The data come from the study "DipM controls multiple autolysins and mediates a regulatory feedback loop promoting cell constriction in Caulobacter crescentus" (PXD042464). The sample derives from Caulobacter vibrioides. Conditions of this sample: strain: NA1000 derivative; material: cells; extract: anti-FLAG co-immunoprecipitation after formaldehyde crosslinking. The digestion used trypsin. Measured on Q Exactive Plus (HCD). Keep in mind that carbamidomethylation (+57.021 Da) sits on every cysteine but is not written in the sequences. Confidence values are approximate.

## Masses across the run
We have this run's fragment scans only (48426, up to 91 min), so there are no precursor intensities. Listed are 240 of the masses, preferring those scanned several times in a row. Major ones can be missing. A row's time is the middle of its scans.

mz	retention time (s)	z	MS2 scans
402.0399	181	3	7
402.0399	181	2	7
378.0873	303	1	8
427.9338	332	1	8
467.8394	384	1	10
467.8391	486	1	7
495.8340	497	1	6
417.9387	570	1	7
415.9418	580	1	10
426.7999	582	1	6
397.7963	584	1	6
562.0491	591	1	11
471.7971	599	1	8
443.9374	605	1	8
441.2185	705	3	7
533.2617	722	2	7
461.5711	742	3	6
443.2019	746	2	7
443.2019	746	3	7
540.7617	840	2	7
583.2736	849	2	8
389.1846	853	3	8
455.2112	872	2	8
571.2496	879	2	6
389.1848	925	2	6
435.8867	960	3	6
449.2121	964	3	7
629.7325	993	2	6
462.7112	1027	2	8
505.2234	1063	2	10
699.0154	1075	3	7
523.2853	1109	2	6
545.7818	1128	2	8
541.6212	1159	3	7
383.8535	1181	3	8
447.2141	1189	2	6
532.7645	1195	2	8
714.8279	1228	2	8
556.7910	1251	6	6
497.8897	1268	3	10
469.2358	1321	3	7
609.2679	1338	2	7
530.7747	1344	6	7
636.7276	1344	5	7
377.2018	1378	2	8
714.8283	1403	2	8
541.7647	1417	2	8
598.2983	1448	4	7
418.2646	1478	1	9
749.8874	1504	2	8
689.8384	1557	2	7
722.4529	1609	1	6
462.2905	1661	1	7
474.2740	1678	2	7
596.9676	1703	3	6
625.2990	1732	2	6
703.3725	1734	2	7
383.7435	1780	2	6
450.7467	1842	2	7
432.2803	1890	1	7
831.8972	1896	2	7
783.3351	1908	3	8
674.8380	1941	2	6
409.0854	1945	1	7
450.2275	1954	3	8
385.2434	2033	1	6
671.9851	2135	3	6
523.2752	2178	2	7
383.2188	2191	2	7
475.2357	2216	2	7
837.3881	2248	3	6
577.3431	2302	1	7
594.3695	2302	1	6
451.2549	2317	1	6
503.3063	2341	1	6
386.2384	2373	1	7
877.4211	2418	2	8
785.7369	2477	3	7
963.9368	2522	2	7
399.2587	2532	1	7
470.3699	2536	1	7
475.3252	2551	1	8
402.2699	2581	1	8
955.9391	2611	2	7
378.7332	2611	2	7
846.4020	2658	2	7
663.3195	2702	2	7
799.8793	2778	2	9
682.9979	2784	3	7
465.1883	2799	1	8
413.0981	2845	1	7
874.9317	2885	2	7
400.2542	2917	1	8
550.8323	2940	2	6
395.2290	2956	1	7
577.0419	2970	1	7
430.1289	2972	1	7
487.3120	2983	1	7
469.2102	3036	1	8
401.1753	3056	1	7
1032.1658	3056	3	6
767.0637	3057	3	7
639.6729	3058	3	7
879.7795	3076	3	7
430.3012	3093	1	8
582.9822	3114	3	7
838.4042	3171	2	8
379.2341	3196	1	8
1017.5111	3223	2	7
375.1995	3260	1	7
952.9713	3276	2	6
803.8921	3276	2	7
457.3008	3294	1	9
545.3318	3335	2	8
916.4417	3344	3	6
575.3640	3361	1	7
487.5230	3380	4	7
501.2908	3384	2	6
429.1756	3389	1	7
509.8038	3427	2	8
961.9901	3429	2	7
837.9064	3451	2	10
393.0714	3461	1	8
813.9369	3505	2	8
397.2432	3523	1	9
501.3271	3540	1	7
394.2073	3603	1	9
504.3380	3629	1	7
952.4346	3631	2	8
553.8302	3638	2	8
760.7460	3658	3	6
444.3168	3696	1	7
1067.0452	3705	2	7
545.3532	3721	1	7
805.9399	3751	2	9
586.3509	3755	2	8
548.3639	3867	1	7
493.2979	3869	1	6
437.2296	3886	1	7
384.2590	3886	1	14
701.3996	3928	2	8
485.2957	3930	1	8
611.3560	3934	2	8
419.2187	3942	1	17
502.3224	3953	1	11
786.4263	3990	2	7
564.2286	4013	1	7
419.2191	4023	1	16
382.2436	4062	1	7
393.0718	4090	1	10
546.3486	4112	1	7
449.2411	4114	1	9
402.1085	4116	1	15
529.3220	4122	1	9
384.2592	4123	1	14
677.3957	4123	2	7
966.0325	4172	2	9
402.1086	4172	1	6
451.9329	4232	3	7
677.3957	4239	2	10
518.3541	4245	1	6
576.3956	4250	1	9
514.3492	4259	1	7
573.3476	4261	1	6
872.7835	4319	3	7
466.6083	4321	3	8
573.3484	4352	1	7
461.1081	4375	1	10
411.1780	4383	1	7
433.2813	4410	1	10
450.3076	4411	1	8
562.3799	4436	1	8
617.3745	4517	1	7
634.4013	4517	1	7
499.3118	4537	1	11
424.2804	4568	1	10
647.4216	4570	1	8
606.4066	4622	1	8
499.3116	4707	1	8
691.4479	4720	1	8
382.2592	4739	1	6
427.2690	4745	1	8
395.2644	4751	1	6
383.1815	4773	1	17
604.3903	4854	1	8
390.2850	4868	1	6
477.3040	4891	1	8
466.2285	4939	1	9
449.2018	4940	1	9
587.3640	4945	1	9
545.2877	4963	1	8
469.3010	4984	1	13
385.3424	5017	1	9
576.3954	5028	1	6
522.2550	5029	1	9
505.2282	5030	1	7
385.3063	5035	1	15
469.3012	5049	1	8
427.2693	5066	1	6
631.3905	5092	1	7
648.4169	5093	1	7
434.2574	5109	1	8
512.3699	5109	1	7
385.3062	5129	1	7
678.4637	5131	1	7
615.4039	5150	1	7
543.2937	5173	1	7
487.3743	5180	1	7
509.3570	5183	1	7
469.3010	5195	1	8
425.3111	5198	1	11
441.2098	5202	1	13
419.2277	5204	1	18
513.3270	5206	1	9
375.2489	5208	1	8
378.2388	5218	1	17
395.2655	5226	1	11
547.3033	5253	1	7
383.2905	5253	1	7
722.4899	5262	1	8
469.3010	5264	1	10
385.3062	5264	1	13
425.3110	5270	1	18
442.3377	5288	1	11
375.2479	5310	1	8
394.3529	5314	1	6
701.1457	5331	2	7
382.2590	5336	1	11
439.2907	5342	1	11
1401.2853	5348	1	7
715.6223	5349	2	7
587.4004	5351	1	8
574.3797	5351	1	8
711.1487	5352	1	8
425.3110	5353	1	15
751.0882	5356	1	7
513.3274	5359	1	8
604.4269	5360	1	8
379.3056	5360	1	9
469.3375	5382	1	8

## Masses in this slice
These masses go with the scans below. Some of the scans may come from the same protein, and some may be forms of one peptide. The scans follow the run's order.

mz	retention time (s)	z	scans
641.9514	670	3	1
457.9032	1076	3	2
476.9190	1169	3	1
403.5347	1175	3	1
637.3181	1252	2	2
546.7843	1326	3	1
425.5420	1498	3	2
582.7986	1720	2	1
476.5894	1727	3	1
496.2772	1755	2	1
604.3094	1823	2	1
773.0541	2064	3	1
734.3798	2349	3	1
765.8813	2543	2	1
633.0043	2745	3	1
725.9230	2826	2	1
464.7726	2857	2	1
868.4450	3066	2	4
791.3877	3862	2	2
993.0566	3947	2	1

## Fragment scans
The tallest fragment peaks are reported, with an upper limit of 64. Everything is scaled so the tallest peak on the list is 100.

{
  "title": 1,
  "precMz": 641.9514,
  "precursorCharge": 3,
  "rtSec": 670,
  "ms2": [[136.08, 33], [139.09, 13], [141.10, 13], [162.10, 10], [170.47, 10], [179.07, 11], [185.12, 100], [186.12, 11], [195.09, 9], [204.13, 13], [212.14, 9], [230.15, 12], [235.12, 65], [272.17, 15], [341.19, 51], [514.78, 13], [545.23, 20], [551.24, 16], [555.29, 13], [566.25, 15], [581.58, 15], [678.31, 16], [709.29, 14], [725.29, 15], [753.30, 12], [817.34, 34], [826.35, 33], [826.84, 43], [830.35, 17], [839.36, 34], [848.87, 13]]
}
Match: no confident match

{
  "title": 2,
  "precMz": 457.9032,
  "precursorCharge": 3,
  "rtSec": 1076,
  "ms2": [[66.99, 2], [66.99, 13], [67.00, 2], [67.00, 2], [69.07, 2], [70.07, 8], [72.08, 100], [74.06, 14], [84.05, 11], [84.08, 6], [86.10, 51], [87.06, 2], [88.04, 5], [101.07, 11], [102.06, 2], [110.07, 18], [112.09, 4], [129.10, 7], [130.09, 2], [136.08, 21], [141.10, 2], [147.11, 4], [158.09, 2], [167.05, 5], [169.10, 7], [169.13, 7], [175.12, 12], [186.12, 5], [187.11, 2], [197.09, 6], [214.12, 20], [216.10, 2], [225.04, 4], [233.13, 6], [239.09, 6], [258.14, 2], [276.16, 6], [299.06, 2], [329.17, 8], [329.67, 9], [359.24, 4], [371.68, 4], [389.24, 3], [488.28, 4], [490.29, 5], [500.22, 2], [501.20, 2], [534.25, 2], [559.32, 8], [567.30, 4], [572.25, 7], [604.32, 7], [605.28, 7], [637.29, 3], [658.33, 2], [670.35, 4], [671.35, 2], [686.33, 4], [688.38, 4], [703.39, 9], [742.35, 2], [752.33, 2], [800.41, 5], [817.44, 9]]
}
Match: GGDRDAIQAEAIR
How sure: 99%
Could also be: none found
Protein: NAD-specific glutamate dehydrogenase GdhZ (gdhZ, A0A0H3C571)
Fragment annotation:
175.12  y1 +R
359.24  y3 +AI
488.28  y4 +E
559.32  y5 +A
501.20  b5
572.25  b6 +A
158.09  y1-17
670.35  y6-17
87.06  a2
84.05  imm. E-18
86.10  imm. L/I
88.04  imm. D
101.07  imm. Q
102.06  imm. E
112.09  imm. R-17
Probable co-eluting peptide: VNVNTLEK/2 at m/z 458.76, with y1 147.11, b2 214.12, y3 389.24, y4 490.29, y6 703.39, y7 817.44

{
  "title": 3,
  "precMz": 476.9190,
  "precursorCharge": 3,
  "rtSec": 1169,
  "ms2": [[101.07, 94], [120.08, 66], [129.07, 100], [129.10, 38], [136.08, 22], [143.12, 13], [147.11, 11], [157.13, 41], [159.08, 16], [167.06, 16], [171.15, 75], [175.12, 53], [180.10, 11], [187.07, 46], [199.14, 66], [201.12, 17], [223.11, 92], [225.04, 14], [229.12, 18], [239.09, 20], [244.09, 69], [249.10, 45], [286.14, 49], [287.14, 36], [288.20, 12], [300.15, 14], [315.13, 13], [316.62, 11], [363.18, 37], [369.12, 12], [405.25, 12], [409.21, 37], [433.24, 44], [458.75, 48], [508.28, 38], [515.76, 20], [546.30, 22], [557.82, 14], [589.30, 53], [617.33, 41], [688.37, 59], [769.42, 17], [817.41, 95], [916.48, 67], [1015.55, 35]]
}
Match: GADAVVVEAAGKGER
How sure: 99%
Could also be: none found
Protein: Sensor protein DivL (divL, Q9RQQ9)
Fragment annotation:
175.12  y1 +R
546.30  y5
617.33  y6 +A
688.37  y7 +A
817.41  y8 +E
409.21  y8^2+
916.48  y9 +V
458.75  y9^2+
1015.55  y10 +V
508.28  y10^2+
557.82  y11^2+ +V
129.07  b2 +GA
244.09  b3 +D
315.13  b4 +A
287.14  y2-17
101.07  a2
159.08  internal AD-28
171.15  internal VV-28
187.07  internal AD
199.14  internal VV
201.12  internal VE-28
229.12  internal VE
286.14  internal DAV
300.15  internal VEA

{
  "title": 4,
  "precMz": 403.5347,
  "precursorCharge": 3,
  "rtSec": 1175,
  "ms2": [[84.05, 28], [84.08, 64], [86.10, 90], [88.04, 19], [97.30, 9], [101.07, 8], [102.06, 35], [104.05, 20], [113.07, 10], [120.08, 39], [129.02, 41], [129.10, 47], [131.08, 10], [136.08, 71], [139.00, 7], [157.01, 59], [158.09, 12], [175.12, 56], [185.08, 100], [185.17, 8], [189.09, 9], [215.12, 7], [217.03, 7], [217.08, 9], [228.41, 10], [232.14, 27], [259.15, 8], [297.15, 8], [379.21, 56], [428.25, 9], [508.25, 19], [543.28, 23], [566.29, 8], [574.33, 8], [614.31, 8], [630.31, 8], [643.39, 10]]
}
Match: KGEIDASEFGR
How sure: 99%
Could also be: none found
Protein: Replicative DNA helicase (CCNA_01737, A0A0H3C7A8)
Fragment annotation:
175.12  y1 +R
232.14  y2 +G
379.21  y3 +F
508.25  y4 +E
428.25  b4
543.28  b5 +D
158.09  y1-17
215.12  y2-17
297.15  b3-18
84.05  imm. E-18
84.08  imm. K-17
86.10  imm. L/I
88.04  imm. D
102.06  imm. E
120.08  imm. F

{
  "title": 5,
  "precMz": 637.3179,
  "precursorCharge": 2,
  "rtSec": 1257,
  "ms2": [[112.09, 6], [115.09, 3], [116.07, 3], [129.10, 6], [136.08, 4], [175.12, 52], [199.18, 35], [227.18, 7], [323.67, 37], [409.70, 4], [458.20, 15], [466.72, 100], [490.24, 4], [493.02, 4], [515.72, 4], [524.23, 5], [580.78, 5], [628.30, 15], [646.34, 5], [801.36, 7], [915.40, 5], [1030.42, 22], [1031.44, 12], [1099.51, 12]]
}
Match: LLDNGDRWER
How sure: 99%
Could also be: none found
Protein: NADH-quinone oxidoreductase subunit I (nuoI, Q9A6Y4)
Fragment annotation:
175.12  y1 +R
490.24  y3 +WE
646.34  y4 +R
409.70  y6^2+ +GD
466.72  y7^2+ +N
524.23  y8^2+ +D
580.78  y9^2+ +L
227.18  b2 +LL
628.30  b6
1099.51  b9 +RWE
801.36  y6-17
915.40  y7-17
458.20  y7-17^2+
1030.42  y8-17
515.72  y8-17^2+
199.18  a2
112.09  imm. R-17

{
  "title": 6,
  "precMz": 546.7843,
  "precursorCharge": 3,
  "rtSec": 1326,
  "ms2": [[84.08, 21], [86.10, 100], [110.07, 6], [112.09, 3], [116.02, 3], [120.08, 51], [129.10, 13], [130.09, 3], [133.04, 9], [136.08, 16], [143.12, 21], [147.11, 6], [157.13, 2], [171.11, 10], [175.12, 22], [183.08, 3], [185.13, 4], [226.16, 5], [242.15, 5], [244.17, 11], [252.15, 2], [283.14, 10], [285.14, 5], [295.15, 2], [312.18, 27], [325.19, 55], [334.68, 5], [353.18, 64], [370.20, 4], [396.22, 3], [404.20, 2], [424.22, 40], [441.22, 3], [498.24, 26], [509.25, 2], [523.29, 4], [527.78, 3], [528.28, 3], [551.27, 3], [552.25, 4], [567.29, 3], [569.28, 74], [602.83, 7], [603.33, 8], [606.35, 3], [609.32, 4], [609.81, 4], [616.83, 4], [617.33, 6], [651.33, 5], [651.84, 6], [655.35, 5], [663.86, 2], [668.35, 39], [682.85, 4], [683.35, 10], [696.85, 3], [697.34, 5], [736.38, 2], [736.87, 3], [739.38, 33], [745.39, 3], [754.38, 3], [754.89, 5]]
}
Match: unknown

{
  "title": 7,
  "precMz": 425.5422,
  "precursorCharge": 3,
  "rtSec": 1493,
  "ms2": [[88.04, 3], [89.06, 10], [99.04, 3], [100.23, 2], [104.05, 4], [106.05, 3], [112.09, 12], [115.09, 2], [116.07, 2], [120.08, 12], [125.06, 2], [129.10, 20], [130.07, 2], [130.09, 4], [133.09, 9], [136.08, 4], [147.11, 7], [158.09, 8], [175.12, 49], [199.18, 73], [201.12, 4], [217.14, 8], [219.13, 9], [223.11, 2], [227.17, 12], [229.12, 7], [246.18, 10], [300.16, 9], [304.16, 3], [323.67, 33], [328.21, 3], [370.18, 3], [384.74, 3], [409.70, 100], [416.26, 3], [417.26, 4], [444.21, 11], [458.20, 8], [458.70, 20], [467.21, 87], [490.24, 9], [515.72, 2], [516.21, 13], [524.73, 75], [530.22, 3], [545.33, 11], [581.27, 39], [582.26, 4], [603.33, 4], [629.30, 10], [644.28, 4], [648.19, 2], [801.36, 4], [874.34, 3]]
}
Against scan 5, this peptide measures about 0.98 Da heavier. Shared peaks include that scan's b2, y1, y3 and y6^2+. Moved by the same mass, divided by the ion's charge: that scan's y7^2+ to 467.21, y8^2+ to 524.73, y9^2+ to 581.27.
Match: LLDN[Deamidated]GDRWER
How sure: 99%
Could also be: none found
Protein: NADH-quinone oxidoreductase subunit I (nuoI, Q9A6Y4)
Fragment annotation:
175.12  y1 +R
304.16  y2 +E
490.24  y3 +W
323.67  y4^2+ +R
409.70  y6^2+ +GD
467.21  y7^2+ +N[Deamidated]
524.73  y8^2+ +D
581.27  y9^2+ +L
227.17  b2 +LL
158.09  y1-17
801.36  y6-17
458.20  y7-18^2+
458.70  y7-17^2+
515.72  y8-18^2+
516.21  y8-17^2+
199.18  a2
201.12  internal LD-28
229.12  internal LD
88.04  imm. D
112.09  imm. R-17

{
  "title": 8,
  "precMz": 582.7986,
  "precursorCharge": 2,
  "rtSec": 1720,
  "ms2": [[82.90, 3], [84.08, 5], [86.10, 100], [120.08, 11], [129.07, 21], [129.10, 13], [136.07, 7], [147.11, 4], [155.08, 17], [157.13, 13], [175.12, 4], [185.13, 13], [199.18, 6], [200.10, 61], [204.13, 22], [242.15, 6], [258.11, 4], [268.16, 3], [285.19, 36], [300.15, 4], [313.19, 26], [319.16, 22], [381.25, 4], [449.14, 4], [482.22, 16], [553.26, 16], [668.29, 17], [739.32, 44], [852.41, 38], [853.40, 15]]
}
Match: AGAILADAYDGK
How sure: 99%
Could also be: none found
Protein: NAD-specific glutamate dehydrogenase GdhZ (gdhZ, A0A0H3C571)
Fragment annotation:
147.11  y1 +K
204.13  y2 +G
319.16  y3 +D
482.22  y4 +Y
553.26  y5 +A
668.29  y6 +D
739.32  y7 +A
852.41  y8 +L
129.07  b2 +AG
200.10  b3 +A
313.19  b4 +I
129.10  y1-18
285.19  a4
157.13  internal AI-28
185.13  internal AI
242.15  internal GAI
258.11  internal ADA
300.15  internal LAD
84.08  imm. K-17
86.10  imm. L/I
136.07  imm. Y

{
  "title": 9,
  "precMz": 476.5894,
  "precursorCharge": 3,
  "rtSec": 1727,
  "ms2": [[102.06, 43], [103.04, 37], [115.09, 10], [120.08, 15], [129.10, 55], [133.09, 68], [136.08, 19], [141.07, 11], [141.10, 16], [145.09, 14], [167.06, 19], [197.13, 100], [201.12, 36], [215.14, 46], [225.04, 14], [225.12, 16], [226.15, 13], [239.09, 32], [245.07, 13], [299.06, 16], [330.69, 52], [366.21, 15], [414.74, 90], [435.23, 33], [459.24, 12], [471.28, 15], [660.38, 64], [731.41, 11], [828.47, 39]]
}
Match: ELEDLPAPKPYR
How sure: 90%
Could also be: none found
Protein: NAD-specific glutamate dehydrogenase GdhZ (gdhZ, A0A0H3C571)
Fragment annotation:
435.23  y3 +PYR
660.38  y5 +PK
330.69  y5^2+
731.41  y6 +A
366.21  y6^2+
828.47  y7 +P
414.74  y7^2+
471.28  y8^2+ +L
225.12  b2-18
102.06  a1
215.14  a2
226.15  internal PK
245.07  internal ED
136.08  imm. Y

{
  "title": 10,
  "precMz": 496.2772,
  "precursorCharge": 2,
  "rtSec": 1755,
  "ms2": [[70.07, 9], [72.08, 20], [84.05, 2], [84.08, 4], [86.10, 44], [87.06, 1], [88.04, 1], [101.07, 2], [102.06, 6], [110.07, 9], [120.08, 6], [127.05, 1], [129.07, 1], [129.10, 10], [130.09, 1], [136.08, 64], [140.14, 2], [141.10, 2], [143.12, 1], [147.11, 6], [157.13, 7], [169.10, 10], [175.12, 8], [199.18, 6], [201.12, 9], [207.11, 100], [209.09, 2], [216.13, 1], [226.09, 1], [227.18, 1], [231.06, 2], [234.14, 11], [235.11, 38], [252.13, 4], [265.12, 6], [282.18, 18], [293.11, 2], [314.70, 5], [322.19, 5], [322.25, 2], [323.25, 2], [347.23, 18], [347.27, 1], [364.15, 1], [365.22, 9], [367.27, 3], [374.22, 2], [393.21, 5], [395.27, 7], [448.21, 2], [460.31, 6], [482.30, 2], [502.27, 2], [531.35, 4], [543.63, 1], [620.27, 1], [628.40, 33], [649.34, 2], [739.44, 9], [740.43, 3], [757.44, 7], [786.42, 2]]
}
Match: AYEPAILSK
How sure: 99%
Could also be: none found
Protein: NAD-specific glutamate dehydrogenase GdhZ (gdhZ, A0A0H3C571)
Fragment annotation:
147.11  y1 +K
234.14  y2 +S
347.23  y3 +L
460.31  y4 +I
531.35  y5 +A
628.40  y6 +P
314.70  y6^2+
757.44  y7 +E
235.11  b2 +AY
364.15  b3 +E
129.10  y1-18
130.09  y1-17
216.13  y2-18
739.44  y7-18
207.11  a2
141.10  internal PA-28
169.10  internal PA
199.18  internal IL-28
201.12  internal LS
227.18  internal IL
265.12  internal YE-28
282.18  internal PAI
293.11  internal YE
395.27  internal PAIL
482.30  internal PAILS
70.07  imm. P
84.05  imm. E-18
84.08  imm. K-17
86.10  imm. L/I
102.06  imm. E
136.08  imm. Y

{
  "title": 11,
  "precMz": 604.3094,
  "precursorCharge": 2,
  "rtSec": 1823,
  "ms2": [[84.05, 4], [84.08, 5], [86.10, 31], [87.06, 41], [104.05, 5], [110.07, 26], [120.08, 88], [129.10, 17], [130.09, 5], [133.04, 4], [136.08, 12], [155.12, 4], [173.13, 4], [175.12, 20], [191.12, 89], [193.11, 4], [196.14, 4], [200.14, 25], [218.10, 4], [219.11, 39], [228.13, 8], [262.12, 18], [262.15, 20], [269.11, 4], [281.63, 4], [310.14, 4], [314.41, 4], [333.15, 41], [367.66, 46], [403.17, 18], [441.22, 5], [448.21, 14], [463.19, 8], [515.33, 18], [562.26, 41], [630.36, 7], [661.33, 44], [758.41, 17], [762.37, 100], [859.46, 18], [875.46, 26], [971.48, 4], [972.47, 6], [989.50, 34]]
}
Match: AFNLTVNGESR
How sure: 99%
Could also be: none found
Protein: Membrane-bound aldehyde dehydrogenase iron-sulfur protein (CCNA_02353, A0A0H3CAF9)
Fragment annotation:
175.12  y1 +R
262.15  y2 +S
448.21  y4 +GE
562.26  y5 +N
281.63  y5^2+
661.33  y6 +V
762.37  y7 +T
875.46  y8 +L
989.50  y9 +N
219.11  b2 +AF
333.15  b3 +N
971.48  y9-18
972.47  y9-17
191.12  a2
200.14  internal NL-28
228.13  internal NL
262.12  internal FN
84.05  imm. E-18
86.10  imm. L/I
87.06  imm. N
120.08  imm. F
Probable co-eluting peptide: HMGHVGDAFTGADLVQR/3 at m/z 604.29, with b2 269.11, b4 463.19, y4 515.33, y5 630.36, y7 758.41, y8 859.46

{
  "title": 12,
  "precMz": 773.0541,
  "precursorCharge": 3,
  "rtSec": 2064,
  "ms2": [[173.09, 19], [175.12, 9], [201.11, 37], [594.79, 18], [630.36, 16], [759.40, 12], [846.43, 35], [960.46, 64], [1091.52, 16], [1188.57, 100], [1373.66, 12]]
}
Match: TADNKTLTVNAPMNSEELVNR
How sure: 90%
Could also be: none found
Protein: ATP-dependent zinc metalloprotease FtsH (ftsH, B8H444)
Fragment annotation:
175.12  y1 +R
630.36  y5
759.40  y6 +E
846.43  y7 +S
960.46  y8 +N
1091.52  y9 +M
1188.57  y10 +P
594.79  y10^2+
1373.66  y12 +NA
173.09  b2 +TA

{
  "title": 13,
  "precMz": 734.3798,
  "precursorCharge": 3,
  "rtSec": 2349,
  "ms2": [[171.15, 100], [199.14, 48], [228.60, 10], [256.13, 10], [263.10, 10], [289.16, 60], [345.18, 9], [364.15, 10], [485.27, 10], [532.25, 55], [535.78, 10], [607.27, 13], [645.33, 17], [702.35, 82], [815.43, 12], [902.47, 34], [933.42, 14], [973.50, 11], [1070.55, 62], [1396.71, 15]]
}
Match: VVFDTKDPQTPASLGLGADNR
How sure: 99%
Could also be: none found
Protein: Uncharacterized protein (CCNA_02986, A0A0H3CB51)
Fragment annotation:
289.16  y2 +NR
532.25  y5 +GAD
645.33  y6 +L
702.35  y7 +G
815.43  y8 +L
973.50  y10 +AS
1070.55  y11 +P
535.78  y11^2+
1396.71  y14 +PQT
199.14  b2 +VV
902.47  b8
171.15  a2
256.13  internal PAS
263.10  internal FD
345.18  internal DTK

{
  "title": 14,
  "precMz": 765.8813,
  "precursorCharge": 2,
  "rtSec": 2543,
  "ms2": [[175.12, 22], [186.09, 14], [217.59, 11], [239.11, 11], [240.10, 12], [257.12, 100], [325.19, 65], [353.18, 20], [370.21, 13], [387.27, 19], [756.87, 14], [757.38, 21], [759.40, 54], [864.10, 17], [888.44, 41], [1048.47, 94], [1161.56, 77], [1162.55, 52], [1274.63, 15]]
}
Match: QGAILCEGAEDVLR
How sure: 99%
Could also be: none found
Protein: DNA recombination-mediator protein A, SMF family (dprA, A0A0H3C9B5)
Fragment annotation:
175.12  y1 +R
387.27  y3 +VL
759.40  y7
888.44  y8 +E
1048.47  y9 +C
1161.56  y10 +L
1274.63  y11 +I
186.09  b2 +QG
257.12  b3 +A
370.21  b4 +I
239.11  b3-18
240.10  b3-17
353.18  b4-17
756.87  p-18^2+

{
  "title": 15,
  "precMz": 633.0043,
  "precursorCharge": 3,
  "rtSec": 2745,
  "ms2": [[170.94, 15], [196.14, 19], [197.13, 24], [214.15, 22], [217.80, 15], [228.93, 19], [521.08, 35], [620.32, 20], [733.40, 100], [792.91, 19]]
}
Match: QLATDLGTAGHVIVSGMAR
How sure: 60%
Could also be: another sequence or form (40%)
Protein: DNA recombination-mediator protein A, SMF family (dprA, A0A0H3C9B5), if the peptide is right
Fragment annotation:
620.32  y6
733.40  y7 +I
792.91  y16^2+
214.15  a2

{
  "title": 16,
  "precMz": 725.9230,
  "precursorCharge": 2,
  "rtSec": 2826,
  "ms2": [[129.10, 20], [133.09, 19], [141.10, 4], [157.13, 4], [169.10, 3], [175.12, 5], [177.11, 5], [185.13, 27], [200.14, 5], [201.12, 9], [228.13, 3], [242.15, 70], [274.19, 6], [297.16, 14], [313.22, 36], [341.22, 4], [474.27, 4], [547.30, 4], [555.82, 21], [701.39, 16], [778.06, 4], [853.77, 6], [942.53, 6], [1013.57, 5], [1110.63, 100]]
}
Match: VTHEIKGVLEVAR
How sure: 40%
Could also be: another sequence or form (60%)
Protein: Ureidoacrylate amidohydrolase RutB (rutB, B8H1Q1), if the peptide is right
Fragment annotation:
175.12  y1 +R
474.27  y4 +EVA
201.12  b2 +VT

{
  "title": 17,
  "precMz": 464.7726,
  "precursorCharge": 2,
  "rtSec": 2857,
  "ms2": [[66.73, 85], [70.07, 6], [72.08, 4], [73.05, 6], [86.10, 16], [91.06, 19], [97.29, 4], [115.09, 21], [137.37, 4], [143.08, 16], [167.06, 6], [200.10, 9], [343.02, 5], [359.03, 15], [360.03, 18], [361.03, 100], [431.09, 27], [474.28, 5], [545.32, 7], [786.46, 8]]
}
Match: AAGALAWLR
How sure: 99%
Could also be: none found
Protein: Sensor protein DivL (divL, Q9RQQ9)
Fragment annotation:
474.28  y3 +WLR
545.32  y4 +A
786.46  y7 +GAL
143.08  b2 +AA
200.10  b3 +G
115.09  a2
86.10  imm. L/I

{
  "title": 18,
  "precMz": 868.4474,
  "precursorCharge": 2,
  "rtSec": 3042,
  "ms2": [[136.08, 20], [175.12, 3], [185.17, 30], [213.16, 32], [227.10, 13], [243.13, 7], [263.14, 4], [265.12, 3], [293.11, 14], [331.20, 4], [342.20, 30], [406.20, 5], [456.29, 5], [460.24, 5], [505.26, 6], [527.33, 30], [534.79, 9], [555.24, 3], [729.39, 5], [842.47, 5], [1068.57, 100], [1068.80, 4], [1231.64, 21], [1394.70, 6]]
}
Match: VLEYYPEISDAPLAR
How sure: 99%
Could also be: none found
Protein: NAD-specific glutamate dehydrogenase GdhZ (gdhZ, A0A0H3C571)
Fragment annotation:
175.12  y1 +R
456.29  y4 +PLA
527.33  y5 +A
729.39  y7 +SD
842.47  y8 +I
1068.57  y10 +PE
534.79  y10^2+
1231.64  y11 +Y
1394.70  y12 +Y
213.16  b2 +VL
342.20  b3 +E
505.26  b4 +Y
185.17  a2
227.10  internal PE
243.13  internal LE
265.12  internal EY-28
293.11  internal EY
406.20  internal LEY
136.08  imm. Y

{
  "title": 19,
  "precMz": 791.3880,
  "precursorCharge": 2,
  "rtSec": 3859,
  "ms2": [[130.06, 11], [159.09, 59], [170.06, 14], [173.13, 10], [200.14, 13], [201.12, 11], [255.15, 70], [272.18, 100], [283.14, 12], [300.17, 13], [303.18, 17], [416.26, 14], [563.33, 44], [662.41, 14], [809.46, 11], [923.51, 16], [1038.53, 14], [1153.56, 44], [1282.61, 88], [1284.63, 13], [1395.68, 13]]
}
Match: WLEDDNFVFLGAR
How sure: 99%
Could also be: none found
Protein: NAD-specific glutamate dehydrogenase GdhZ (gdhZ, A0A0H3C571)
Fragment annotation:
303.18  y3 +GAR
416.26  y4 +L
563.33  y5 +F
662.41  y6 +V
809.46  y7 +F
923.51  y8 +N
1038.53  y9 +D
1153.56  y10 +D
1282.61  y11 +E
1395.68  y12 +L
300.17  b2 +WL
272.18  a2
159.09  imm. W

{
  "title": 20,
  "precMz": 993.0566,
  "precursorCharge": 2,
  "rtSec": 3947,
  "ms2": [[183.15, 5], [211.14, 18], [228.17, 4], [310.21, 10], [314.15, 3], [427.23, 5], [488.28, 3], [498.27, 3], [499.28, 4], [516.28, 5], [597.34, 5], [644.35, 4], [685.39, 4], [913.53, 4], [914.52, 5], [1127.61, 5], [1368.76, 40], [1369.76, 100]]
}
Match: EIKQLIASSTAQVERGVR
How sure: 60%
Could also be: another sequence or form (40%)
Protein: Methyl-accepting chemotaxis protein (CCNA_01727, A0A0H3C7A0), if the peptide is right
Fragment annotation:
914.52  y8
499.28  b4
1369.76  b13
685.39  b13^2+
Probable co-eluting peptide: ASFPLVPGSTIGVLGGGQLGR/2 at m/z 992.05, with b5 516.28, y7 644.35, b12 1127.61, y15 1368.76

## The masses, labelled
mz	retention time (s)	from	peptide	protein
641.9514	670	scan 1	unknown	-
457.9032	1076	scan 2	GGDRDAIQAEAIR	gdhZ
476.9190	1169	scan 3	GADAVVVEAAGKGER	divL
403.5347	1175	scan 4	KGEIDASEFGR	Replicative DNA helicase (A0A0H3C7A8)
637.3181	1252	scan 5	LLDNGDRWER	nuoI
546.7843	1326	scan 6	unknown	-
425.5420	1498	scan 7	LLDN[Deamidated]GDRWER	nuoI
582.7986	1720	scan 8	AGAILADAYDGK	gdhZ
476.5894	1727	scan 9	ELEDLPAPKPYR	gdhZ
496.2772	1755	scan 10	AYEPAILSK	gdhZ
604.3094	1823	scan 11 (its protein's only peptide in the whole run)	AFNLTVNGESR	Membrane-bound aldehyde dehydrogenase iron-sulfur protein (A0A0H3CAF9) (rests on one peptide)
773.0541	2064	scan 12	TADNKTLTVNAPMNSEELVNR	ftsH
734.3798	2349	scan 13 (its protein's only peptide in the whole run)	VVFDTKDPQTPASLGLGADNR	Uncharacterized protein (A0A0H3CB51) (rests on one peptide)
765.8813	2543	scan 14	QGAILCEGAEDVLR	dprA
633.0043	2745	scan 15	QLATDLGTAGHVIVSGMAR (uncertain)	dprA, if the peptide is right
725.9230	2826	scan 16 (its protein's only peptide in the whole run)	VTHEIKGVLEVAR (only a guess)	rutB, if the peptide is right (rests on one peptide)
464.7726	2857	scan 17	AAGALAWLR	divL
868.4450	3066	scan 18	VLEYYPEISDAPLAR	gdhZ
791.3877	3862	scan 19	WLEDDNFVFLGAR	gdhZ
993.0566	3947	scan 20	EIKQLIASSTAQVERGVR (uncertain)	Methyl-accepting chemotaxis protein (A0A0H3C7A0), if the peptide is right

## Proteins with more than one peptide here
- Scans 2, 8, 9, 10, 18 and 19: 6 peptides of NAD-specific glutamate dehydrogenase GdhZ (gdhZ, A0A0H3C571). These scans cover residues 202-214, 253-261, 420-446, 769-780 and 848-860 of its 1607 residues.
- Scans 3 and 17: 2 peptides of Sensor protein DivL (divL, Q9RQQ9). These scans cover residues 138-146 and 212-226 of its 769 residues.